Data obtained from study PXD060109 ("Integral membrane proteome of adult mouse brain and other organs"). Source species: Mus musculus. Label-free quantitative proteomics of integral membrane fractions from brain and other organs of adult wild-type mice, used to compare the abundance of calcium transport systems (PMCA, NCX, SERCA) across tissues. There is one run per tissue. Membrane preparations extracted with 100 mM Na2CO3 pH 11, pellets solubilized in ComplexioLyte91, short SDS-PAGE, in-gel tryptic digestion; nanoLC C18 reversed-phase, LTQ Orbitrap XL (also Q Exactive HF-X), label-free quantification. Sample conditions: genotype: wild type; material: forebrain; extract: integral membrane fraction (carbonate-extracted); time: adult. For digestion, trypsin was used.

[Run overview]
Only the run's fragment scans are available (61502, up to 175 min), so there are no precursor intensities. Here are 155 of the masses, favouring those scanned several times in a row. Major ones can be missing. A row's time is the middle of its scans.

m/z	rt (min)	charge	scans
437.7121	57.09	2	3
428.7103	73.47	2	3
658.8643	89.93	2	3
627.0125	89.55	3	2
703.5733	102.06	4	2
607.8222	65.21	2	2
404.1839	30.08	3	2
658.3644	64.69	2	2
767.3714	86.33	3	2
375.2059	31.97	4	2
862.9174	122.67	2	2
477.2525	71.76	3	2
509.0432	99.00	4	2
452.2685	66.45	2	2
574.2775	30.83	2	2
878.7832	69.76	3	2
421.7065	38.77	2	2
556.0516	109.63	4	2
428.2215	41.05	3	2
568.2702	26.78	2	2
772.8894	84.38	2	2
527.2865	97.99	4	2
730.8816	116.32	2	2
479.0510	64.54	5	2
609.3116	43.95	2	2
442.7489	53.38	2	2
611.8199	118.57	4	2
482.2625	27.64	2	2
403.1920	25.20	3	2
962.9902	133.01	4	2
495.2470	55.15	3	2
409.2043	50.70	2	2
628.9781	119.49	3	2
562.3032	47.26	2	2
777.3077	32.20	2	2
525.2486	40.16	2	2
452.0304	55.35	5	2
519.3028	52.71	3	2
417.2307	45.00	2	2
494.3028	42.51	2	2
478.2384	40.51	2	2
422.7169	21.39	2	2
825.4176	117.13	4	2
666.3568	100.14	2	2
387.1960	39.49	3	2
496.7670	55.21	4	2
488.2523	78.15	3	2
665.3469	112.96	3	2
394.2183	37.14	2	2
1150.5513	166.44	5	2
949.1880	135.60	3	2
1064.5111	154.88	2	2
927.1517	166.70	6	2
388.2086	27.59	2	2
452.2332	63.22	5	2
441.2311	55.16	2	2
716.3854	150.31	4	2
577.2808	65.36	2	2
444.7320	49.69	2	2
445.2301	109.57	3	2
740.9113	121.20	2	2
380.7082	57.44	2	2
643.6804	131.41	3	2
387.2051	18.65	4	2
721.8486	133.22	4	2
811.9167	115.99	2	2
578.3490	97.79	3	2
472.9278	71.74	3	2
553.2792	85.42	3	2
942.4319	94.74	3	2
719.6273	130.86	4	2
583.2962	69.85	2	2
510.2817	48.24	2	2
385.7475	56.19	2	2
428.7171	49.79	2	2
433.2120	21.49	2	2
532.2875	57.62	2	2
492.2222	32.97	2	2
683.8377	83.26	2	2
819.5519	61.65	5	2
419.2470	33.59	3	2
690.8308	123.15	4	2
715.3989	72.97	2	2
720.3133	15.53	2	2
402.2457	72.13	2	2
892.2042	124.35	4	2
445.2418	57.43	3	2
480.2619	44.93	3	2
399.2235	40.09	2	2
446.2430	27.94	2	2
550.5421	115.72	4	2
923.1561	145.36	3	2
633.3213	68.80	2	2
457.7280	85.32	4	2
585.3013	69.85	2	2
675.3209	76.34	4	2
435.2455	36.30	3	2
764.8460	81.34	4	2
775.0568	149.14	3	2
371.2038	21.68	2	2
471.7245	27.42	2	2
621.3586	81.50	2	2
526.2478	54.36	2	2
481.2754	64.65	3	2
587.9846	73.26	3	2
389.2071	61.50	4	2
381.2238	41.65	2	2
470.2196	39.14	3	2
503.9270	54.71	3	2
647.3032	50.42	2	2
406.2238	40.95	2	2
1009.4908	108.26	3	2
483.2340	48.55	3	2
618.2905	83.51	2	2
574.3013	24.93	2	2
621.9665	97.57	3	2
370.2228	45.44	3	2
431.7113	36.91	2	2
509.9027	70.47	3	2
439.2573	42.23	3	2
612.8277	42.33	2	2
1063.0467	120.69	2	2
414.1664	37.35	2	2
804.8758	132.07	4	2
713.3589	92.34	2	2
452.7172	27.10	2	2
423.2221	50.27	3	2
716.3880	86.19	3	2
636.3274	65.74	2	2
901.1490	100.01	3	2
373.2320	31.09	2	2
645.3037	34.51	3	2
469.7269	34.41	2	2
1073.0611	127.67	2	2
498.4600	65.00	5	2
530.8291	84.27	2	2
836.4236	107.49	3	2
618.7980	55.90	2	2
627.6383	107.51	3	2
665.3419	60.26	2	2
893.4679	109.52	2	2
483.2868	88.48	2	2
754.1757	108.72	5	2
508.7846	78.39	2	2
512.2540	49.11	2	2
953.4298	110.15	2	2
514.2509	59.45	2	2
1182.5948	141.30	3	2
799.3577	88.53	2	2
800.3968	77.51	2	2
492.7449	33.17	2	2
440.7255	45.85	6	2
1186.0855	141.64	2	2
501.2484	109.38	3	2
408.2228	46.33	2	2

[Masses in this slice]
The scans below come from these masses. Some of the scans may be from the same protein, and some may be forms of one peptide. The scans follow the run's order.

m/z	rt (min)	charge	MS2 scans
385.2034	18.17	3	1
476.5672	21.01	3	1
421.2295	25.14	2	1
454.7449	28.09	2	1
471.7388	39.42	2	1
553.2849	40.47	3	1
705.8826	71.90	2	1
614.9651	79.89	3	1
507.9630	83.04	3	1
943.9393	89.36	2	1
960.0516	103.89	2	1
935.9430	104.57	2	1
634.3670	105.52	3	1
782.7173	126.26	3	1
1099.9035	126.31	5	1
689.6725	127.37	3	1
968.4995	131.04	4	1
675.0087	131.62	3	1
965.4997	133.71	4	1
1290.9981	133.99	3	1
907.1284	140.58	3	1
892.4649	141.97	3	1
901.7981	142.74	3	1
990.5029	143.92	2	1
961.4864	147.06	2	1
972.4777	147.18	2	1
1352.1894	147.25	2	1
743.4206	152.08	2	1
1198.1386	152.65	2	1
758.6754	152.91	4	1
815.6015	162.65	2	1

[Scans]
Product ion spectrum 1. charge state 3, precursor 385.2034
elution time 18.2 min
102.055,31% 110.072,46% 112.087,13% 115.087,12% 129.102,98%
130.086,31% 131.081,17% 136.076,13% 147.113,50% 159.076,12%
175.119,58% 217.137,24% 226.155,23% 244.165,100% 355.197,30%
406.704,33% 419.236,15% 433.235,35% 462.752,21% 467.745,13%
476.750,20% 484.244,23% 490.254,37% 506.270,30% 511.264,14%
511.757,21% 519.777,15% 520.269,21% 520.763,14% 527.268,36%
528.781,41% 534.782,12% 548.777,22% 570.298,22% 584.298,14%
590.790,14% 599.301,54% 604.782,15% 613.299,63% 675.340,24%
Best hit: IEVHDQKER (confidence 98%)
Source protein: Adenylate cyclase type 3 (Adcy3, Q8VHH7)
Annotation: 175.119 -> y1 | 675.340 -> y5 | 406.704 -> y6^2 | 520.763 -> y8^2 | 490.254 -> b8^2 | 511.757 -> y8-H2O^2 | 102.055 -> imm(E) | 110.072 -> imm(H) | 112.087 -> imm(R-NH3)

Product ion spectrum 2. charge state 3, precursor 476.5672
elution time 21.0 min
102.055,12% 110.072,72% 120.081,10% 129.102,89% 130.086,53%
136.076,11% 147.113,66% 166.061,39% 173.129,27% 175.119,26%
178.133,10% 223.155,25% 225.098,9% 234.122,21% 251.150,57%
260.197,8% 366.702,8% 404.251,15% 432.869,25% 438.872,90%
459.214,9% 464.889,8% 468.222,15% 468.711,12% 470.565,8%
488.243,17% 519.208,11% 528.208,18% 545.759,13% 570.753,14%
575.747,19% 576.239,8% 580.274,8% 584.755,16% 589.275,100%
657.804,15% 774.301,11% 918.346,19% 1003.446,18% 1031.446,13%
Best hit: LHSDQDRGDGSLK (confidence 99%)
Source protein: Cadherin-6 (Cdh6, P97326)
Annotation: 147.113 -> y1 | 260.197 -> y2 | 404.251 -> y4 | 366.702 -> y7^2 | 488.243 -> y9^2 | 545.759 -> y10^2 | 589.275 -> y11^2 | 657.804 -> y12^2 | 438.872 -> y12^3 | 251.150 -> b2 | 584.755 -> b11^2 | 129.102 -> y1-H2O | 130.086 -> y1-NH3 | 580.274 -> y11-H2O^2 | 575.747 -> b11-H2O^2 | 576.239 -> b11-NH3^2 | 223.155 -> a2 | 470.565 -> prec-H2O^3 | 225.098 -> int. HS | 110.072 -> imm(H)

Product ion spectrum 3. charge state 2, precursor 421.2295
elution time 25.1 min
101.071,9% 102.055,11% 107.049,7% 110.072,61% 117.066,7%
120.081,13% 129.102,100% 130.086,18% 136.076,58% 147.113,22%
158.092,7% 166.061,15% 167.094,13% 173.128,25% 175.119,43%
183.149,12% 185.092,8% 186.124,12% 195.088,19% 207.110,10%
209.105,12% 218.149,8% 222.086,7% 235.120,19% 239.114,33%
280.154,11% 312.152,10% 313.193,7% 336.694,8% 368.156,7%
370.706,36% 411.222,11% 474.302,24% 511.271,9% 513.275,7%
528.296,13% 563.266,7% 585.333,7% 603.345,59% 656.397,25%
Best hit: THEISVR (confidence 99%)
Source protein: Adenylate cyclase type 3 (Adcy3, Q8VHH7)
Annotation: 175.119 -> y1 | 474.302 -> y4 | 603.345 -> y5 | 370.706 -> y6^2 | 239.114 -> b2 | 368.156 -> b3 | 158.092 -> y1-NH3 | 585.333 -> y5-H2O | 102.055 -> imm(E) | 110.072 -> imm(H)

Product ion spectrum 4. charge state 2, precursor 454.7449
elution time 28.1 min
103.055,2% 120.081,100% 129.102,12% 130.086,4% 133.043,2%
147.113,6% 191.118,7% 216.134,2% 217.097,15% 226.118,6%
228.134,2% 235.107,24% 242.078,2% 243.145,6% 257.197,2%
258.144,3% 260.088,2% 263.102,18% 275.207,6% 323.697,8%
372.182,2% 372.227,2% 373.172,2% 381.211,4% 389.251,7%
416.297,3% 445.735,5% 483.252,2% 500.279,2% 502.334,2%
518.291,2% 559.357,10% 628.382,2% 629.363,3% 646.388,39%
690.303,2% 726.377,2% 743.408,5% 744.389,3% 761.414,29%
Best hit: FDSGLNKK (confidence 99%)
Source protein: Sodium/potassium-transporting ATPase subunit beta-3 (Atp1b3, P97370)
Annotation: 147.113 -> y1 | 275.207 -> y2 | 389.251 -> y3 | 502.334 -> y4 | 559.357 -> y5 | 646.388 -> y6 | 323.697 -> y6^2 | 761.414 -> y7 | 381.211 -> y7^2 | 263.102 -> b2 | 129.102 -> y1-H2O | 130.086 -> y1-NH3 | 257.197 -> y2-H2O | 372.227 -> y3-NH3 | 628.382 -> y6-H2O | 629.363 -> y6-NH3 | 743.408 -> y7-H2O | 744.389 -> y7-NH3 | 235.107 -> a2 | 445.735 -> prec-H2O^2 | 228.134 -> int. LN | 242.078 -> int. DSG-H2O | 243.145 -> int. NK | 258.144 -> int. SGL | 260.088 -> int. DSG | 373.172 -> int. DSGL | 120.081 -> imm(F)

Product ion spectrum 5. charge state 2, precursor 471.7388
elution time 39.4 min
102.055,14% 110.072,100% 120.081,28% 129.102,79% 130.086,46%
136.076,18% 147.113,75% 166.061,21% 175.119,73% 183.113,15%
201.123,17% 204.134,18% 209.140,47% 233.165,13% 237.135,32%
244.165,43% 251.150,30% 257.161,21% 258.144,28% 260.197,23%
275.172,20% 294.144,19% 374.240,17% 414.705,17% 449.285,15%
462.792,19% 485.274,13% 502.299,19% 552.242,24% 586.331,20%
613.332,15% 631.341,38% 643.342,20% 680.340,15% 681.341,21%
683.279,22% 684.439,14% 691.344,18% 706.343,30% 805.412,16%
Best hit: HVADEMLK (confidence 99%)
Source protein: Adenylate cyclase type 3 (Adcy3, Q8VHH7)
Annotation: 147.113 -> y1 | 260.197 -> y2 | 706.343 -> y6 | 805.412 -> y7 | 237.135 -> b2 | 552.242 -> b5 | 683.279 -> b6 | 129.102 -> y1-H2O | 130.086 -> y1-NH3 | 209.140 -> a2 | 102.055 -> imm(E) | 110.072 -> imm(H)

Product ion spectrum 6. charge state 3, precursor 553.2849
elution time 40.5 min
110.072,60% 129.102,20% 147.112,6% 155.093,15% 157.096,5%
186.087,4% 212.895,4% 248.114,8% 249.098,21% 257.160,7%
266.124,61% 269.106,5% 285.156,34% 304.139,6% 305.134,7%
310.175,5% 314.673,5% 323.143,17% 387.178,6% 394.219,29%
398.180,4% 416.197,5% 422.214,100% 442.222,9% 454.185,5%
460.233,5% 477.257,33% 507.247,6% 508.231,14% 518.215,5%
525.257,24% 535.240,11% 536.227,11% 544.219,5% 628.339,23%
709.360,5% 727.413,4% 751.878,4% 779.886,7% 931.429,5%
Best hit: VGSLDNAHHVPGGGNVK (confidence 85%)
Source protein: Microtubule-associated protein 2 (Map2, P20357)
Annotation: 147.112 -> y1 | 628.339 -> y7 | 314.673 -> y7^2 | 727.413 -> y8 | 779.886 -> y16^2 | 157.096 -> b2 | 931.429 -> b9 | 507.247 -> b10-NH3^2 | 129.102 -> a2 | 323.143 -> int. NAH | 110.072 -> imm(H)

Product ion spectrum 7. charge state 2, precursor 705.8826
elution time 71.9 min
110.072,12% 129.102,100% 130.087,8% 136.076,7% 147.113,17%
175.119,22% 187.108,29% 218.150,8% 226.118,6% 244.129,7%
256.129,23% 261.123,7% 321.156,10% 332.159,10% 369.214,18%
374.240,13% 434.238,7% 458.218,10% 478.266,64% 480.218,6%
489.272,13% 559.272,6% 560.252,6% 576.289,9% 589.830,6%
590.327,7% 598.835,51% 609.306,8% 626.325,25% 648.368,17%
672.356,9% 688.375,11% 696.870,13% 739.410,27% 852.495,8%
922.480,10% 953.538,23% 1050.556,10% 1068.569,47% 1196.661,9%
Best hit: DVKDTILHDNLK (confidence 99%)
Source protein: Guanine nucleotide-binding protein subunit alpha-13 (Gna13, P27601)
Annotation: 147.113 -> y1 | 374.240 -> y3 | 626.325 -> y5 | 739.410 -> y6 | 852.495 -> y7 | 953.538 -> y8 | 1068.569 -> y9 | 1196.661 -> y10 | 598.835 -> y10^2 | 648.368 -> y11^2 | 559.272 -> b5 | 672.356 -> b6 | 576.289 -> b10^2 | 129.102 -> y1-H2O | 130.087 -> y1-NH3 | 1050.556 -> y9-H2O | 589.830 -> y10-H2O^2 | 590.327 -> y10-NH3^2 | 187.108 -> a2 | 244.129 -> int. KD | 480.218 -> int. LHDN | 110.072 -> imm(H)

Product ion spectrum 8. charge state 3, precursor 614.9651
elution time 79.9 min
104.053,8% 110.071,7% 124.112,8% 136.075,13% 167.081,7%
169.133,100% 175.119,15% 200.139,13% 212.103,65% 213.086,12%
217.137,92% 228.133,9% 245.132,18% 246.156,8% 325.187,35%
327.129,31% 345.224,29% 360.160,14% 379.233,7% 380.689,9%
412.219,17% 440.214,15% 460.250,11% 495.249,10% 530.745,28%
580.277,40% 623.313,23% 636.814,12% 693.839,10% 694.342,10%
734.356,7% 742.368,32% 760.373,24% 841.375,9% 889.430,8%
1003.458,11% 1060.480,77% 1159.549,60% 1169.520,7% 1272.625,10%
Best hit: IMDPNIVGNEHYDVAR (confidence 99%)
Source protein: ATP synthase F(1) complex catalytic subunit beta, mitochondrial (Atp5f1b, P56480)
Annotation: 175.119 -> y1 | 246.156 -> y2 | 345.224 -> y3 | 460.250 -> y4 | 623.313 -> y5 | 760.373 -> y6 | 380.689 -> y6^2 | 1003.458 -> y8 | 1060.480 -> y9 | 530.745 -> y9^2 | 1159.549 -> y10 | 580.277 -> y10^2 | 1272.625 -> y11 | 636.814 -> y11^2 | 693.839 -> y12^2 | 742.368 -> y13^2 | 495.249 -> y13^3 | 245.132 -> b2 | 360.160 -> b3 | 217.137 -> a2 | 200.139 -> int. NI-CO | 212.103 -> int. PN | 213.086 -> int. DP | 228.133 -> int. NI | 325.187 -> int. PNI | 327.129 -> int. DPN | 440.214 -> int. DPNI | 104.053 -> imm(M) | 110.071 -> imm(H) | 136.075 -> imm(Y) | 694.342 -> y12^2 iso1

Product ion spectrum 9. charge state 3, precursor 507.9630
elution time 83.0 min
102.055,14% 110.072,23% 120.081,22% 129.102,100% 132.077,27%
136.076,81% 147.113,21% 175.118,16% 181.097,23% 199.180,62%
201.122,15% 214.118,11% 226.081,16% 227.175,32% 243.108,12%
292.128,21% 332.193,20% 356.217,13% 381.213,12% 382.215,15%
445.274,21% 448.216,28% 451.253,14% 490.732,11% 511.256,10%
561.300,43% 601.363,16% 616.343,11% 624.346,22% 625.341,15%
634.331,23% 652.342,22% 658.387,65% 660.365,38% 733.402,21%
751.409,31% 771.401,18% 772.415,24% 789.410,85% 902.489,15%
Best hit: VGVHTGTVLGGVLGQK (confidence 90%)
Source protein: Adenylate cyclase type 3 (Adcy3, Q8VHH7)
Annotation: 147.113 -> y1 | 332.193 -> y3 | 445.274 -> y4 | 601.363 -> y6 | 658.387 -> y7 | 652.342 -> b7 | 751.409 -> b8 | 625.341 -> y13-NH3^2 | 634.331 -> b7-H2O | 733.402 -> b8-H2O | 129.102 -> a2 | 624.346 -> a7 | 214.118 -> int. GGV | 110.072 -> imm(H)
Another precursor seems to contribute: LLEVLSGER/2 at m/z 508.29, with 175.118 -> y1 | 227.175 -> b2 | 356.217 -> b3 | 448.216 -> y4 | 561.300 -> y5 | 660.365 -> y6 | 789.410 -> y7 | 902.489 -> y8

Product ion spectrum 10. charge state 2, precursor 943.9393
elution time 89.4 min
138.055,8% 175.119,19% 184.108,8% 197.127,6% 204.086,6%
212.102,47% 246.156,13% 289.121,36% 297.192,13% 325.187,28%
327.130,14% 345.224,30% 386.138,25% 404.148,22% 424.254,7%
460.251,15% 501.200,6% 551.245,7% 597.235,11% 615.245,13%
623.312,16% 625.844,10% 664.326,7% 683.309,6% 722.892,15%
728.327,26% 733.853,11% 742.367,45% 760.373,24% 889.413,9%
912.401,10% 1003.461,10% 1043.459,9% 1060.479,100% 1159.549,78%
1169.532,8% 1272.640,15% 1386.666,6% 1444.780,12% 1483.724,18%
Relative to scan 8, this peptide measures about 43.99 Da heavier. Shared peaks include that scan's y4, y5, y6, y8, y9, y10, y11 and y13^2. Shifted by that mass: scan 8's b2 to 289.121, b3 to 404.148.
Best hit: (+27.99)-IM(+15.99)DPNIVGNEHYDVAR (confidence 85%)
Source protein: ATP synthase F(1) complex catalytic subunit beta, mitochondrial (Atp5f1b, P56480)
Annotation: 175.119 -> y1 | 246.156 -> y2 | 345.224 -> y3 | 460.251 -> y4 | 623.312 -> y5 | 760.373 -> y6 | 889.413 -> y7 | 1003.461 -> y8 | 1060.479 -> y9 | 1159.549 -> y10 | 1272.640 -> y11 | 1386.666 -> y12 | 1483.724 -> y13 | 742.367 -> y13^2 | 289.121 -> b2 | 404.148 -> b3 | 501.200 -> b4 | 615.245 -> b5 | 728.327 -> b6 | 1043.459 -> y9-NH3 | 733.853 -> y13-NH3^2 | 386.138 -> b3-H2O | 551.245 -> b5-CH4SO | 597.235 -> b5-H2O | 664.326 -> b6-CH4SO | 184.108 -> int. PN-CO | 212.102 -> int. PN | 325.187 -> int. PNI | 327.130 -> int. DPN | 424.254 -> int. PNIV

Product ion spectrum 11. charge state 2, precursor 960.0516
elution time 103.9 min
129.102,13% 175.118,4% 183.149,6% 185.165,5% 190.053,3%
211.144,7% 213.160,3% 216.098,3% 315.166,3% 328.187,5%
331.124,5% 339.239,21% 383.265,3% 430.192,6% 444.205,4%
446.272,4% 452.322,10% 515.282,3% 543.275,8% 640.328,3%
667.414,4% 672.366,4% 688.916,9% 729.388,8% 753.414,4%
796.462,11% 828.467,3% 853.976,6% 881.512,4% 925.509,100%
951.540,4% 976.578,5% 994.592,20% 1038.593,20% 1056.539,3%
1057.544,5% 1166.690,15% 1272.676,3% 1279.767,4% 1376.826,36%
Best hit: VLDSGAPIKIPVGPETLGR (confidence 99%)
Source protein: ATP synthase F(1) complex catalytic subunit beta, mitochondrial (Atp5f1b, P56480)
Annotation: 175.118 -> y1 | 446.272 -> y4 | 672.366 -> y6 | 729.388 -> y7 | 925.509 -> y9 | 1038.593 -> y10 | 1166.690 -> y11 | 1279.767 -> y12 | 1376.826 -> y13 | 688.916 -> y13^2 | 796.462 -> y16^2 | 853.976 -> y17^2 | 213.160 -> b2 | 328.187 -> b3 | 543.275 -> b6 | 640.328 -> b7 | 753.414 -> b8 | 881.512 -> b9 | 994.592 -> b10 | 976.578 -> b10-H2O | 185.165 -> a2 | 515.282 -> a6 | 951.540 -> prec-NH3^2 | 183.149 -> int. PI-CO | 211.144 -> int. PI | 216.098 -> int. SGA | 331.124 -> int. DSGA | 339.239 -> int. PIK | 452.322 -> int. PIKI

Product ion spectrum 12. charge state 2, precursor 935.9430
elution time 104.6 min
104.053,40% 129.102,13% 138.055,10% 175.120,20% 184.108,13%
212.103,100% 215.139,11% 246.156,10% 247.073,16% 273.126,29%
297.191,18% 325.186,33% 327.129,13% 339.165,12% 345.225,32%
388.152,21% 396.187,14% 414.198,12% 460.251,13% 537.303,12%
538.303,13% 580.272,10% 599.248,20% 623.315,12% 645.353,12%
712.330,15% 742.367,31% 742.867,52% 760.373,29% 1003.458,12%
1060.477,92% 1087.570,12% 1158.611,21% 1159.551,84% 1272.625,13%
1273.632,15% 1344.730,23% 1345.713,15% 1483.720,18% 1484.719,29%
Compared with scan 10, this peptide measures about 15.99 Da lighter. Recurring here: that scan's y5, y6, y8, y9, y10, y11, y13 and y13^2. Moved by the same mass: that scan's b2 to 273.126, b3 to 388.152, b5 to 599.248, b6 to 712.330.
Best hit: (+27.99)-IMDPNIVGNEHYDVAR (confidence 85%)
Source protein: ATP synthase F(1) complex catalytic subunit beta, mitochondrial (Atp5f1b, P56480)
Annotation: 175.120 -> y1 | 246.156 -> y2 | 345.225 -> y3 | 460.251 -> y4 | 623.315 -> y5 | 760.373 -> y6 | 1003.458 -> y8 | 1060.477 -> y9 | 1159.551 -> y10 | 580.272 -> y10^2 | 1272.625 -> y11 | 1483.720 -> y13 | 742.367 -> y13^2 | 273.126 -> b2 | 388.152 -> b3 | 599.248 -> b5 | 712.330 -> b6 | 184.108 -> int. PN-CO | 212.103 -> int. PN | 247.073 -> int. MD | 325.186 -> int. PNI | 327.129 -> int. DPN | 104.053 -> imm(M) | 742.867 -> y13^2 iso1 | 1273.632 -> y11 iso1 | 1484.719 -> y13 iso1

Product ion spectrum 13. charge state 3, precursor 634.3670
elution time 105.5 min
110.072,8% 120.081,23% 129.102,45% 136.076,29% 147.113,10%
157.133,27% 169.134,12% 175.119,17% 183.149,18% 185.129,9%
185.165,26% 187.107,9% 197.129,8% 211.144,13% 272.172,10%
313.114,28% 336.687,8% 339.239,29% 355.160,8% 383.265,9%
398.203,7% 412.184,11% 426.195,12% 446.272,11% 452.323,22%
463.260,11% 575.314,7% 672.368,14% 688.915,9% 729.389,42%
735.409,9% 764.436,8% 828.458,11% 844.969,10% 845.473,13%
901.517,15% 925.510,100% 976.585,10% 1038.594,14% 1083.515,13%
Against scan 11, this peptide measures about 18.01 Da lighter. Shared peaks include scan 11's y1, y4, y6, y7, y9, y10 and y13^2. Moved by the same mass, divided by the ion's charge: scan 11's b8 to 735.409, b10 to 976.585, y17^2 to 844.969.
Best hit: VLD(-18.01)SGAPIKIPVGPETLGR (confidence 55%); VLDS(-18.01)GAPIKIPVGPETLGR (confidence 30%)
These differ only in where the modification sits.
Source protein: ATP synthase F(1) complex catalytic subunit beta, mitochondrial (Atp5f1b, P56480)
Annotation (top candidate): 175.119 -> y1 | 446.272 -> y4 | 575.314 -> y5 | 672.368 -> y6 | 336.687 -> y6^2 | 729.389 -> y7 | 828.458 -> y8 | 925.510 -> y9 | 463.260 -> y9^2 | 1038.594 -> y10 | 688.915 -> y13^2 | 844.969 -> y17^2 | 901.517 -> y18^2 | 735.409 -> b8 | 976.585 -> b10 | 185.165 -> a2 | 169.134 -> int. PV-CO | 183.149 -> int. PI-CO | 197.129 -> int. PV | 211.144 -> int. PI | 313.114 -> int. D(-18.01)SGA | 339.239 -> int. PIK | 355.160 -> int. LD(-18.01)SG | 452.323 -> int. PIKI | 845.473 -> y17^2 iso1

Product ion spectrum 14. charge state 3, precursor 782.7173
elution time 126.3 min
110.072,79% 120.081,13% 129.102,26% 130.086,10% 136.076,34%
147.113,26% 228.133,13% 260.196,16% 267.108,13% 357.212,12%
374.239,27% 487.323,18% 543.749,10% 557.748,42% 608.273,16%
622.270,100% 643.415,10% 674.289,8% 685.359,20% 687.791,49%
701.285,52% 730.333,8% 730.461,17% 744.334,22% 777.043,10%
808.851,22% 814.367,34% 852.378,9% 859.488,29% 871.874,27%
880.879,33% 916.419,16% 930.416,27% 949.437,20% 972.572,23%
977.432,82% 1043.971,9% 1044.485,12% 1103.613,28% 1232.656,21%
Best hit: (+27.99)-TREGNDLYHEMIESGVINLK (confidence 45%); T(+27.99)REGNDLYHEMIESGVINLK (confidence 25%)
These differ only in where the modification sits.
Source protein: ATP synthase F(1) complex catalytic subunit beta, mitochondrial (Atp5f1b, P56480), if the peptide is right
Annotation (top candidate): 147.113 -> y1 | 260.196 -> y2 | 374.239 -> y3 | 487.323 -> y4 | 643.415 -> y6 | 859.488 -> y8 | 972.572 -> y9 | 1103.613 -> y10 | 1232.656 -> y11 | 685.359 -> y12^2 | 701.285 -> b6 | 814.367 -> b7 | 977.432 -> b8 | 557.748 -> b9^2 | 622.270 -> b10^2 | 687.791 -> b11^2 | 744.334 -> b12^2 | 808.851 -> b13^2 | 880.879 -> b15^2 | 930.416 -> b16^2 | 1043.971 -> b18^2 | 129.102 -> y1-H2O | 130.086 -> y1-NH3 | 357.212 -> y3-NH3 | 871.874 -> b15-H2O^2 | 949.437 -> a8 | 777.043 -> prec-NH3^3 | 228.133 -> int. IN | 267.108 -> int. HE | 110.072 -> imm(H) | 136.076 -> imm(Y)

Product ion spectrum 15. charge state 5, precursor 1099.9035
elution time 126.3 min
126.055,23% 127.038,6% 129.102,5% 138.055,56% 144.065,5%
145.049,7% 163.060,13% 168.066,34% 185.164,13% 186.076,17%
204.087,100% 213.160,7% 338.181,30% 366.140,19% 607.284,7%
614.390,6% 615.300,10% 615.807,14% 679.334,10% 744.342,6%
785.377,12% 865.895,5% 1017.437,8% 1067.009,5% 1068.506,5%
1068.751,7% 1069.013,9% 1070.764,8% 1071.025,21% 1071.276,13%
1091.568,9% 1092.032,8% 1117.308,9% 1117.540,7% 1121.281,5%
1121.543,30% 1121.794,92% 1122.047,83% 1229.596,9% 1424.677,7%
Best hit: unassigned

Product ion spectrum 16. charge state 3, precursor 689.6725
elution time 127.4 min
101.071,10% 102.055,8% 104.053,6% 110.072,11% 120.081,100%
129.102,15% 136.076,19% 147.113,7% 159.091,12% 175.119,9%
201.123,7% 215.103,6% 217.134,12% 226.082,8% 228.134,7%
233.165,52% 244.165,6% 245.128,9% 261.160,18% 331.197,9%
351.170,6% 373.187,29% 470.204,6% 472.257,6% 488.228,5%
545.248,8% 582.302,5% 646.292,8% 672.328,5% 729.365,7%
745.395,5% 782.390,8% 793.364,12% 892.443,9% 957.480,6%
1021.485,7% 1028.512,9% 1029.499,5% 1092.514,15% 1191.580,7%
Best hit: FLS(+27.99)QPFQVAEVFTGHM(+15.99)GK (confidence 75%); (+27.99)-FLSQPFQVAEVFTGHM(+15.99)GK (confidence 10%)
These differ only in where the modification sits.
Source protein: ATP synthase F(1) complex catalytic subunit beta, mitochondrial (Atp5f1b, P56480)
Annotation (top candidate): 147.113 -> y1 | 351.170 -> y3 | 488.228 -> y4 | 545.248 -> y5 | 646.292 -> y6 | 793.364 -> y7 | 892.443 -> y8 | 1021.485 -> y9 | 1092.514 -> y10 | 1191.580 -> y11 | 782.390 -> y14^2 | 261.160 -> b2 | 129.102 -> y1-H2O | 582.302 -> y6-CH4SO | 729.365 -> y7-CH4SO | 957.480 -> b8-H2O | 1028.512 -> b9-H2O | 1029.499 -> b9-NH3 | 233.165 -> a2 | 217.134 -> int. PF-CO | 228.134 -> int. QV | 245.128 -> int. PF | 373.187 -> int. QPF | 472.257 -> int. PFQV | 101.071 -> imm(Q) | 102.055 -> imm(E) | 104.053 -> imm(M) | 110.072 -> imm(H) | 120.081 -> imm(F)

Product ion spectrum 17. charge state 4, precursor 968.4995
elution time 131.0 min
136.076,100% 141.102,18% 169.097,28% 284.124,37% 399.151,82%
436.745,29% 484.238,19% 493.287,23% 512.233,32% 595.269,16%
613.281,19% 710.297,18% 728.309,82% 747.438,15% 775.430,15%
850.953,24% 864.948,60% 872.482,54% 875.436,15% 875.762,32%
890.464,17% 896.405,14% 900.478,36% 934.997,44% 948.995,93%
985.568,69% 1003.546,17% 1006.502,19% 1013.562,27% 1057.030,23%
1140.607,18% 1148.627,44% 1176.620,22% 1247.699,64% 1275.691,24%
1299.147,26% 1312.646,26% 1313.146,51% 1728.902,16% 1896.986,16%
Best hit: KGSITSVQAIYVPADDLTDPAPATTFAHLDATTVLS(+27.99)R (confidence 20%); KGSITSVQAIYVPADDLTDPAPATTFAHLDATT(+27.99)VLSR (confidence 10%); KGSITSVQAIYVPADDLTDPAPATTFAHLDAT(+27.99)TVLSR (confidence 10%)
These differ only in where the modification sits.
Source protein: ATP synthase F(1) complex catalytic subunit beta, mitochondrial (Atp5f1b, P56480), if the peptide is right
Annotation (top candidate): 775.430 -> y7 | 890.464 -> y8 | 1003.546 -> y9 | 1140.607 -> y10 | 1728.902 -> y16 | 864.948 -> y16^2 | 900.478 -> y17^2 | 1896.986 -> y18 | 948.995 -> y18^2 | 1006.502 -> y19^2 | 1057.030 -> y20^2 | 1312.646 -> y25^2 | 875.436 -> y25^3 | 872.482 -> b9 | 436.745 -> b9^2 | 985.568 -> b10 | 493.287 -> b10^2 | 1148.627 -> b11 | 1247.699 -> b12 | 169.097 -> b2-NH3 | 284.124 -> int. PAD | 399.151 -> int. PADD | 512.233 -> int. PADDL | 613.281 -> int. PADDLT | 136.076 -> imm(Y) | 875.762 -> y25^3 iso1 | 1313.146 -> y25^2 iso1

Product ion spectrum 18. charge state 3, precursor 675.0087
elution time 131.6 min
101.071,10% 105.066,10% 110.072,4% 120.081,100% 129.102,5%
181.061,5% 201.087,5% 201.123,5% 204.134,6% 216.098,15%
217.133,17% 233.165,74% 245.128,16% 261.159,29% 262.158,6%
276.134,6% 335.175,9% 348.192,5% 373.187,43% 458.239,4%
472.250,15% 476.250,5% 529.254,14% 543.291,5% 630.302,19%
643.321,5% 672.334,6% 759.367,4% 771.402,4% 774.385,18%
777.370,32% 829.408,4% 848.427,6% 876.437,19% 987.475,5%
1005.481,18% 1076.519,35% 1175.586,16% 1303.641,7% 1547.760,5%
Best hit: FLSQPFQVAEVFTGHMGK (confidence 99%)
Source protein: ATP synthase F(1) complex catalytic subunit beta, mitochondrial (Atp5f1b, P56480)
Annotation: 204.134 -> y2 | 335.175 -> y3 | 529.254 -> y5 | 630.302 -> y6 | 777.370 -> y7 | 876.437 -> y8 | 1005.481 -> y9 | 1076.519 -> y10 | 1175.586 -> y11 | 1303.641 -> y12 | 1547.760 -> y14 | 774.385 -> y14^2 | 261.159 -> b2 | 348.192 -> b3 | 476.250 -> b4 | 848.427 -> b7 | 129.102 -> y1-H2O | 759.367 -> y7-H2O | 987.475 -> y9-H2O | 643.321 -> y12-H2O^2 | 829.408 -> y15-H2O^2 | 458.239 -> b4-H2O | 233.165 -> a2 | 201.087 -> int. AE | 201.123 -> int. LS | 216.098 -> int. SQ | 217.133 -> int. PF-CO | 245.128 -> int. PF | 276.134 -> int. FQ | 373.187 -> int. QPF | 543.291 -> int. PFQVA | 672.334 -> int. PFQVAE | 101.071 -> imm(Q) | 110.072 -> imm(H) | 120.081 -> imm(F)

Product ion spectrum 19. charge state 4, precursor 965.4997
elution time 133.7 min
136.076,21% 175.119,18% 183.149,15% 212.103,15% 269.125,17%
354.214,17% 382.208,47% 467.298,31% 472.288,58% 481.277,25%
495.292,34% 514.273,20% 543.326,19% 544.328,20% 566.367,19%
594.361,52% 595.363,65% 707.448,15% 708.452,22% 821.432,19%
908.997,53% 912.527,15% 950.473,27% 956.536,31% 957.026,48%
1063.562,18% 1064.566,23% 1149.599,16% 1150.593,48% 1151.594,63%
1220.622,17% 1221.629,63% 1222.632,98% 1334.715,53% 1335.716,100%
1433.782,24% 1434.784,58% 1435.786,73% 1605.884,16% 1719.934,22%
Best hit: not identified

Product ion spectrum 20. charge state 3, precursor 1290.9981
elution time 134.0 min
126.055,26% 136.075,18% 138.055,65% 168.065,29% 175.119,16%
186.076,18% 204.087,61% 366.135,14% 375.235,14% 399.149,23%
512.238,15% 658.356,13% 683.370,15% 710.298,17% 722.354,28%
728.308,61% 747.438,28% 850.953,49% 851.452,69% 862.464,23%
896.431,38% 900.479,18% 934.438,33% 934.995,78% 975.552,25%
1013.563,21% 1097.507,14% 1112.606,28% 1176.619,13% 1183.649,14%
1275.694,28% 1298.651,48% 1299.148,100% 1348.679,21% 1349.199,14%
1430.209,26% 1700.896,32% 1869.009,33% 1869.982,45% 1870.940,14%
Best hit: (+27.99)-KGSITSVQAIYVPADDLTDPAPATTFAHLDATTVLSR (confidence 15%); K(+27.99)GSITSVQAIYVPADDLTDPAPATTFAHLDATTVLSR (confidence 10%); KGS(+27.99)ITSVQAIYVPADDLTDPAPATTFAHLDATTVLSR (confidence 5%); KGSITS(+27.99)VQAIYVPADDLTDPAPATTFAHLDATTVLSR (confidence 5%)
These differ only in where the modification sits.
Source protein: ATP synthase F(1) complex catalytic subunit beta, mitochondrial (Atp5f1b, P56480), if the peptide is right
Annotation (top candidate): 175.119 -> y1 | 375.235 -> y3 | 747.438 -> y7 | 862.464 -> y8 | 975.552 -> y9 | 1112.606 -> y10 | 1183.649 -> y11 | 1700.896 -> y16 | 850.953 -> y16^2 | 934.995 -> y18^2 | 1298.651 -> y25^2 | 900.479 -> b9 | 1013.563 -> b10 | 1176.619 -> b11 | 1275.694 -> b12 | 683.370 -> b7-H2O | 1870.940 -> b18-NH3 | 399.149 -> int. PADD | 512.238 -> int. PADDL | 136.075 -> imm(Y) | 851.452 -> y16^2 iso1 | 1299.148 -> y25^2 iso1

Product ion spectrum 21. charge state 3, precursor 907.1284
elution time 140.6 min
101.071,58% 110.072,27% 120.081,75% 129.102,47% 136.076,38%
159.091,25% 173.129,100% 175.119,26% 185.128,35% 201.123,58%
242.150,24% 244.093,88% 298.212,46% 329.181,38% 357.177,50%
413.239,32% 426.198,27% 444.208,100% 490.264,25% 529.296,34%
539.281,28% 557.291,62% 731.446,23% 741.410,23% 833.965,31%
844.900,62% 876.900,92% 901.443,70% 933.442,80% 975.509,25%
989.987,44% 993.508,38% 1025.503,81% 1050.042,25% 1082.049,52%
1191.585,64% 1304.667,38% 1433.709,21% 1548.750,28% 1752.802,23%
Best hit: SLQDIIAILGM(+15.99)DELSEEDKLTVS(+27.99)R (confidence 60%); SLQDIIAILGM(+15.99)DELSEEDKLT(+27.99)VSR (confidence 30%)
These differ only in where the modification sits.
Source protein: ATP synthase F(1) complex catalytic subunit beta, mitochondrial (Atp5f1b, P56480)
Annotation (top candidate): 175.119 -> y1 | 490.264 -> y4 | 731.446 -> y6 | 975.509 -> y8 | 1191.585 -> y10 | 1304.667 -> y11 | 1433.709 -> y12 | 1548.750 -> y13 | 1752.802 -> y15 | 876.900 -> y15^2 | 933.442 -> y16^2 | 989.987 -> y17^2 | 1025.503 -> y18^2 | 1082.049 -> y19^2 | 201.123 -> b2 | 329.181 -> b3 | 444.208 -> b4 | 557.291 -> b5 | 741.410 -> b7 | 844.900 -> y15-CH4SO^2 | 901.443 -> y16-CH4SO^2 | 993.508 -> y18-CH4SO^2 | 1050.042 -> y19-CH4SO^2 | 426.198 -> b4-H2O | 539.281 -> b5-H2O | 173.129 -> a2 | 529.296 -> a5 | 185.128 -> int. IA | 242.150 -> int. LQ | 244.093 -> int. QD | 298.212 -> int. IIA | 357.177 -> int. LQD | 413.239 -> int. DIIA | 101.071 -> imm(Q)

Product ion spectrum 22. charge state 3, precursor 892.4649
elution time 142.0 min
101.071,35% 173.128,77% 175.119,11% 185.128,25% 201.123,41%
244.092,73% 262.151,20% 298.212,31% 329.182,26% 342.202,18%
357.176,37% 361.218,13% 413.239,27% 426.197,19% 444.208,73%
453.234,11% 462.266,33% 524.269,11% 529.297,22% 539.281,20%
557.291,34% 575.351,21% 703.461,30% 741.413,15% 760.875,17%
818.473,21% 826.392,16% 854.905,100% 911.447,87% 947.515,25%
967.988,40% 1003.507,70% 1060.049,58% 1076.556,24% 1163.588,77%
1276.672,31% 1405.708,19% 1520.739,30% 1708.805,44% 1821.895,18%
Best hit: SLQDIIAILGMDELSEEDKLTVSR (confidence 99%)
Source protein: ATP synthase F(1) complex catalytic subunit beta, mitochondrial (Atp5f1b, P56480)
Annotation: 175.119 -> y1 | 262.151 -> y2 | 361.218 -> y3 | 462.266 -> y4 | 575.351 -> y5 | 818.473 -> y7 | 947.515 -> y8 | 1076.556 -> y9 | 1163.588 -> y10 | 1276.672 -> y11 | 1405.708 -> y12 | 1520.739 -> y13 | 760.875 -> y13^2 | 826.392 -> y14^2 | 1708.805 -> y15 | 854.905 -> y15^2 | 1821.895 -> y16 | 911.447 -> y16^2 | 967.988 -> y17^2 | 1003.507 -> y18^2 | 1060.049 -> y19^2 | 201.123 -> b2 | 329.182 -> b3 | 444.208 -> b4 | 557.291 -> b5 | 741.413 -> b7 | 426.197 -> b4-H2O | 539.281 -> b5-H2O | 173.128 -> a2 | 529.297 -> a5 | 185.128 -> int. IA | 244.092 -> int. QD | 298.212 -> int. IIA | 342.202 -> int. DII | 357.176 -> int. LQD | 413.239 -> int. DIIA | 101.071 -> imm(Q)

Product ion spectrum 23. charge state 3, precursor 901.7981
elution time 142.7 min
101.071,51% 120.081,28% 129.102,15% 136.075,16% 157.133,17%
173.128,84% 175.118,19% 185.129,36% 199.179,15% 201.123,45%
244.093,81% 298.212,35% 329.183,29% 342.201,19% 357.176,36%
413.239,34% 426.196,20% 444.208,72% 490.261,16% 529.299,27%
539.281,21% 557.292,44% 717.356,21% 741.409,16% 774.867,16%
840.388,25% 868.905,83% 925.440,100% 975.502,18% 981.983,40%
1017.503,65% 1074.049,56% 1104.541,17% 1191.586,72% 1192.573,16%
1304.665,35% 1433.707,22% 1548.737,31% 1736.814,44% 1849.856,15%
Relative to scan 22, the neutral mass is about 28.00 Da heavier. Recurring here: scan 22's b2, b3, b4, b5, b7 and y1. Moved by the same mass: that scan's y4 to 490.261, y8 to 975.502, y9 to 1104.541, y10 to 1191.586, y11 to 1304.665.
Best hit: SLQDIIAILGMDELSEEDKLTVS(+27.99)R (confidence 60%); SLQDIIAILGMDELSEEDKLT(+27.99)VSR (confidence 30%)
These differ only in where the modification sits.
Source protein: ATP synthase F(1) complex catalytic subunit beta, mitochondrial (Atp5f1b, P56480)
Annotation (top candidate): 175.118 -> y1 | 490.261 -> y4 | 975.502 -> y8 | 1104.541 -> y9 | 1191.586 -> y10 | 1304.665 -> y11 | 1433.707 -> y12 | 717.356 -> y12^2 | 1548.737 -> y13 | 774.867 -> y13^2 | 840.388 -> y14^2 | 1736.814 -> y15 | 868.905 -> y15^2 | 1849.856 -> y16 | 925.440 -> y16^2 | 981.983 -> y17^2 | 1017.503 -> y18^2 | 1074.049 -> y19^2 | 201.123 -> b2 | 329.183 -> b3 | 444.208 -> b4 | 557.292 -> b5 | 741.409 -> b7 | 426.196 -> b4-H2O | 539.281 -> b5-H2O | 173.128 -> a2 | 529.299 -> a5 | 157.133 -> int. IA-CO | 185.129 -> int. IA | 244.093 -> int. QD | 298.212 -> int. IIA | 342.201 -> int. DII | 357.176 -> int. LQD | 413.239 -> int. DIIA | 101.071 -> imm(Q)

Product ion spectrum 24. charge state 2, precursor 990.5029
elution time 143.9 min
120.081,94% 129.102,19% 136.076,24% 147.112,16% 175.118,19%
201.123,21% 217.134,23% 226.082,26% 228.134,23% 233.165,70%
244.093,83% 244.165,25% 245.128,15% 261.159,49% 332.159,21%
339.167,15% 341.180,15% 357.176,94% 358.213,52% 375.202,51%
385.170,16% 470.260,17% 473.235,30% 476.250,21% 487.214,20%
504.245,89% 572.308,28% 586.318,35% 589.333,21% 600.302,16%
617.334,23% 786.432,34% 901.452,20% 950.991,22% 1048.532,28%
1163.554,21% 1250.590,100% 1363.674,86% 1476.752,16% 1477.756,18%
Best hit: FLNEIISDFDSLLDNPK (confidence 99%)
Source protein: Adenylate cyclase type 3 (Adcy3, Q8VHH7)
Annotation: 147.112 -> y1 | 244.165 -> y2 | 358.213 -> y3 | 473.235 -> y4 | 586.318 -> y5 | 786.432 -> y7 | 901.452 -> y8 | 1048.532 -> y9 | 1163.554 -> y10 | 1250.590 -> y11 | 1363.674 -> y12 | 1476.752 -> y13 | 261.159 -> b2 | 375.202 -> b3 | 504.245 -> b4 | 617.334 -> b5 | 129.102 -> y1-H2O | 341.180 -> y3-NH3 | 487.214 -> b4-NH3 | 600.302 -> b5-NH3 | 233.165 -> a2 | 476.250 -> a4 | 589.333 -> a5 | 201.123 -> int. IS | 226.082 -> int. NE-H2O | 228.134 -> int. LN | 244.093 -> int. NE | 339.167 -> int. LNE-H2O | 357.176 -> int. LNE | 470.260 -> int. LNEI | 120.081 -> imm(F) | 1477.756 -> y13 iso1

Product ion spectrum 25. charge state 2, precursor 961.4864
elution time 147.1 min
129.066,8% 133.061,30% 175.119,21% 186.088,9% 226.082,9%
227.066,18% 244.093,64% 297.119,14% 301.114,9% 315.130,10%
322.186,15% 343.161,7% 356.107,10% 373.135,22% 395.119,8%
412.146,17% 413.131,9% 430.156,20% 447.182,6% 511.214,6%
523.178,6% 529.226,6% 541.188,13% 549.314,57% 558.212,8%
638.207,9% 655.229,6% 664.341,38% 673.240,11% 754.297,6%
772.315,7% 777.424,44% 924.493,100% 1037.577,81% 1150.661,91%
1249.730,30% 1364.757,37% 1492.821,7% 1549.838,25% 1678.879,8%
Best hit: DQEGQDVLLFIDNIFR (confidence 99%)
Source protein: ATP synthase F(1) complex catalytic subunit beta, mitochondrial (Atp5f1b, P56480)
Annotation: 175.119 -> y1 | 322.186 -> y2 | 549.314 -> y4 | 664.341 -> y5 | 777.424 -> y6 | 924.493 -> y7 | 1037.577 -> y8 | 1150.661 -> y9 | 1249.730 -> y10 | 1364.757 -> y11 | 1492.821 -> y12 | 1549.838 -> y13 | 1678.879 -> y14 | 244.093 -> b2 | 373.135 -> b3 | 430.156 -> b4 | 558.212 -> b5 | 673.240 -> b6 | 772.315 -> b7 | 226.082 -> b2-H2O | 227.066 -> b2-NH3 | 356.107 -> b3-NH3 | 412.146 -> b4-H2O | 413.131 -> b4-NH3 | 541.188 -> b5-NH3 | 655.229 -> b6-H2O | 754.297 -> b7-H2O | 186.088 -> int. GQ | 297.119 -> int. QEG-H2O | 301.114 -> int. GQD | 315.130 -> int. QEG | 343.161 -> int. QDV

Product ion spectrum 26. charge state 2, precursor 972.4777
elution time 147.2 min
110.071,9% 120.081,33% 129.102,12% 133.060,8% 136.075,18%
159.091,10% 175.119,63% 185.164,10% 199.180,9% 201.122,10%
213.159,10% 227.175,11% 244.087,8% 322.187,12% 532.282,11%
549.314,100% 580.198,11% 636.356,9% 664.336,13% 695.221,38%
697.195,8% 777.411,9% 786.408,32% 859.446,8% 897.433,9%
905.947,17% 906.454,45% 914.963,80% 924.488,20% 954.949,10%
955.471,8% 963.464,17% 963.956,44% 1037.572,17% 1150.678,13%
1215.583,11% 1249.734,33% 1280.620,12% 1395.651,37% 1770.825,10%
Best hit: unidentified

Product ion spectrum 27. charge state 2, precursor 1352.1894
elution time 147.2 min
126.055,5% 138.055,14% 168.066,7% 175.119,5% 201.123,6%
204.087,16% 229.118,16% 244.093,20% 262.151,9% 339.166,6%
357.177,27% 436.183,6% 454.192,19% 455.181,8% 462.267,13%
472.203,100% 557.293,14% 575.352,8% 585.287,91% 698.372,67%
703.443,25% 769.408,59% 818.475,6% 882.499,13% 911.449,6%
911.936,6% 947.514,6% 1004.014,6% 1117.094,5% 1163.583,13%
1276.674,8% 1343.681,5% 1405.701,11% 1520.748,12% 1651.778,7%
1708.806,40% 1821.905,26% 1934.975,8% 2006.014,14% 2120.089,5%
Relative to scan 22, this peptide measures about 27.99 Da heavier. The peaks in common include scan 22's y7, y8, y10, y11, y13, y15, y16 and y16^2. Moved by the same mass: scan 22's b2 to 229.118, b3 to 357.177, b4 to 472.203, b5 to 585.287, b7 to 769.408.
Best hit: (+27.99)-SLQDIIAILGMDELSEEDKLTVSR (confidence 90%)
Source protein: ATP synthase F(1) complex catalytic subunit beta, mitochondrial (Atp5f1b, P56480)
Annotation: 175.119 -> y1 | 262.151 -> y2 | 462.267 -> y4 | 575.352 -> y5 | 703.443 -> y6 | 818.475 -> y7 | 947.514 -> y8 | 1163.583 -> y10 | 1276.674 -> y11 | 1520.748 -> y13 | 1651.778 -> y14 | 1708.806 -> y15 | 1821.905 -> y16 | 911.449 -> y16^2 | 1934.975 -> y17 | 2006.014 -> y18 | 229.118 -> b2 | 357.177 -> b3 | 472.203 -> b4 | 585.287 -> b5 | 698.372 -> b6 | 769.408 -> b7 | 882.499 -> b8 | 339.166 -> b3-H2O | 454.192 -> b4-H2O | 455.181 -> b4-NH3 | 201.123 -> a2 | 557.293 -> a5 | 1343.681 -> prec-NH3^2 | 244.093 -> int. QD

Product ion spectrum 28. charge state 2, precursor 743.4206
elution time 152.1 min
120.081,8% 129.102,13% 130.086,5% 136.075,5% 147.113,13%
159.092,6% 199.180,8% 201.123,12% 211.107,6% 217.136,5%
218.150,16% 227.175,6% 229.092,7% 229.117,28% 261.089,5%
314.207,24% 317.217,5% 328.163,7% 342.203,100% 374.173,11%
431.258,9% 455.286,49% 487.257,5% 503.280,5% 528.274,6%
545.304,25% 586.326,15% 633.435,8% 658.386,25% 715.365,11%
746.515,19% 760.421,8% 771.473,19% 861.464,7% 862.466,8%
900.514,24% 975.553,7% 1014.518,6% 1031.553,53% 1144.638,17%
Best hit: (+27.99)-TVLIMELINNVAK (confidence 90%)
Source protein: ATP synthase F(1) complex catalytic subunit beta, mitochondrial (Atp5f1b, P56480)
Annotation: 147.113 -> y1 | 218.150 -> y2 | 317.217 -> y3 | 431.258 -> y4 | 545.304 -> y5 | 658.386 -> y6 | 771.473 -> y7 | 900.514 -> y8 | 1031.553 -> y9 | 1144.638 -> y10 | 229.117 -> b2 | 342.203 -> b3 | 455.286 -> b4 | 586.326 -> b5 | 715.365 -> b6 | 129.102 -> y1-H2O | 130.086 -> y1-NH3 | 528.274 -> y5-NH3 | 1014.518 -> y9-NH3 | 211.107 -> b2-H2O | 201.123 -> a2 | 314.207 -> a3 | 199.180 -> int. LI-CO | 227.175 -> int. LI | 229.092 -> int. NN | 261.089 -> int. ME | 328.163 -> int. NNV | 374.173 -> int. IME | 487.257 -> int. LIME

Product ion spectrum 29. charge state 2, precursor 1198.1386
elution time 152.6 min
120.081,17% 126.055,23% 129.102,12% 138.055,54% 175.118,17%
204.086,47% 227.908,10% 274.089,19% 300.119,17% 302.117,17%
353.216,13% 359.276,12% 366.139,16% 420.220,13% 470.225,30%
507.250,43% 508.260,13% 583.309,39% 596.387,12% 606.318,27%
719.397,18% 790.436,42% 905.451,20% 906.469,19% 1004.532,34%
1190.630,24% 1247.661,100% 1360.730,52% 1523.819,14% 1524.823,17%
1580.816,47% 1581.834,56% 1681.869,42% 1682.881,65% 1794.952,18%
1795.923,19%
Best hit: ETSLGLLTGYLGSVVDAIVSSTGR (confidence 99%)
Source protein: RasGAP-activating-like protein 1 (Rasal1, Q9Z268)
Annotation: 175.118 -> y1 | 420.220 -> y4 | 507.250 -> y5 | 606.318 -> y6 | 719.397 -> y7 | 790.436 -> y8 | 1004.532 -> y10 | 1190.630 -> y12 | 1247.661 -> y13 | 1360.730 -> y14 | 1580.816 -> y16 | 1681.869 -> y17 | 1794.952 -> y18 | 300.119 -> b3-H2O | 470.225 -> b5-H2O | 583.309 -> b6-H2O | 1682.881 -> y17 iso1

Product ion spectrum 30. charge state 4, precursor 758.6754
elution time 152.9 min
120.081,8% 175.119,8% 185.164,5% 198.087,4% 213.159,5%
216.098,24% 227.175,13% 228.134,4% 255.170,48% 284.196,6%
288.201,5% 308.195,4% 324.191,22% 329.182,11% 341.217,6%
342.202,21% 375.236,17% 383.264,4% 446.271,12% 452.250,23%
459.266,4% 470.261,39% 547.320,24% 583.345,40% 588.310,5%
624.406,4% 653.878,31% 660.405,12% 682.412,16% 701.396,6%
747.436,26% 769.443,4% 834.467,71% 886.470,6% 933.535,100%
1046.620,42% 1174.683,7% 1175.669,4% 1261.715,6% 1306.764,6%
Best hit: IVAVIGAVVDVQFDEGLPPILNALEVQGR (confidence 90%)
Source protein: ATP synthase F(1) complex catalytic subunit beta, mitochondrial (Atp5f1b, P56480)
Annotation: 175.119 -> y1 | 459.266 -> y4 | 588.310 -> y5 | 701.396 -> y6 | 886.470 -> y8 | 653.878 -> y12^2 | 213.159 -> b2 | 284.196 -> b3 | 383.264 -> b4 | 624.406 -> b7 | 185.164 -> a2 | 120.081 -> imm(F)

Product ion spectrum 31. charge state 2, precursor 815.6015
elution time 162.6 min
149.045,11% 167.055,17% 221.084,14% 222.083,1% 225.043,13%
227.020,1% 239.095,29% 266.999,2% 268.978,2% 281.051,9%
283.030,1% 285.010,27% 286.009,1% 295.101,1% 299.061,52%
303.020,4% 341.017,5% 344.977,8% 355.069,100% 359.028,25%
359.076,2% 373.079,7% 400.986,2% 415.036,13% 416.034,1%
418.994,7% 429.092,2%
Best hit: none found

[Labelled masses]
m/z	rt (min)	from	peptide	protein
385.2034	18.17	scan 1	IEVHDQKER	Adcy3
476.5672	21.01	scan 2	LHSDQDRGDGSLK	Cdh6
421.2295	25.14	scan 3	THEISVR	Adcy3
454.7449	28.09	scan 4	FDSGLNKK	Atp1b3
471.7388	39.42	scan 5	HVADEMLK	Adcy3
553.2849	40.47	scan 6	VGSLDNAHHVPGGGNVK	Map2
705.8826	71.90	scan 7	DVKDTILHDNLK	Gna13
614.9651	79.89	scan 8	IMDPNIVGNEHYDVAR	Atp5f1b
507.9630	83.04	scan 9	VGVHTGTVLGGVLGQK	Adcy3
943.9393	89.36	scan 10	(+27.99)-IM(+15.99)DPNIVGNEHYDVAR	Atp5f1b
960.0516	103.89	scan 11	VLDSGAPIKIPVGPETLGR	Atp5f1b
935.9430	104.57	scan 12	(+27.99)-IMDPNIVGNEHYDVAR	Atp5f1b
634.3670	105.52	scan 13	VLD(-18.01)SGAPIKIPVGPETLGR (site uncertain)	Atp5f1b
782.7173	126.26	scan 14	(+27.99)-TREGNDLYHEMIESGVINLK (only a guess)	Atp5f1b, if the peptide is right
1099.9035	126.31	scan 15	unassigned	-
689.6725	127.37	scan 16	FLS(+27.99)QPFQVAEVFTGHM(+15.99)GK (site uncertain)	Atp5f1b
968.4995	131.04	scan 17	KGSITSVQAIYVPADDLTDPAPATTFAHLDATTVLS(+27.99)R (only a guess)	Atp5f1b, if the peptide is right
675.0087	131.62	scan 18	FLSQPFQVAEVFTGHMGK	Atp5f1b
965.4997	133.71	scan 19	unassigned	-
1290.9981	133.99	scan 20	(+27.99)-KGSITSVQAIYVPADDLTDPAPATTFAHLDATTVLSR (only a guess)	Atp5f1b, if the peptide is right
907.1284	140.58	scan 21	SLQDIIAILGM(+15.99)DELSEEDKLTVS(+27.99)R (site uncertain)	Atp5f1b
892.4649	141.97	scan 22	SLQDIIAILGMDELSEEDKLTVSR	Atp5f1b
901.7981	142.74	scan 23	SLQDIIAILGMDELSEEDKLTVS(+27.99)R (site uncertain)	Atp5f1b
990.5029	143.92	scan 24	FLNEIISDFDSLLDNPK	Adcy3
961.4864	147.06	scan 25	DQEGQDVLLFIDNIFR	Atp5f1b
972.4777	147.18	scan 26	unassigned	-
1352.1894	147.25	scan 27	(+27.99)-SLQDIIAILGMDELSEEDKLTVSR	Atp5f1b
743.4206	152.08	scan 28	(+27.99)-TVLIMELINNVAK	Atp5f1b
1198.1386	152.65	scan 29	ETSLGLLTGYLGSVVDAIVSSTGR	Rasal1
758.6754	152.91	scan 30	IVAVIGAVVDVQFDEGLPPILNALEVQGR	Atp5f1b
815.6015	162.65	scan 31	unassigned	-

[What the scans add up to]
- Scans 1, 3, 5, 9 and 24: 5 peptides of Adenylate cyclase type 3 (Adcy3, Q8VHH7). These scans cover residues 35-41, 286-293, 413-428, 873-881 and 952-968 of its 1145 residues.
- Scans 8, 10, 11, 12, 13, 16, 18, 21, 22, 23, 25, 27, 28 and 30: 7 peptides of ATP synthase F(1) complex catalytic subunit beta, mitochondrial (Atp5f1b, P56480). These scans cover residues 63-91, 125-143, 213-225, 295-310, 407-422, 433-456 and 463-480 of its 529 residues. Scans 14, 17 and 20 may belong here too.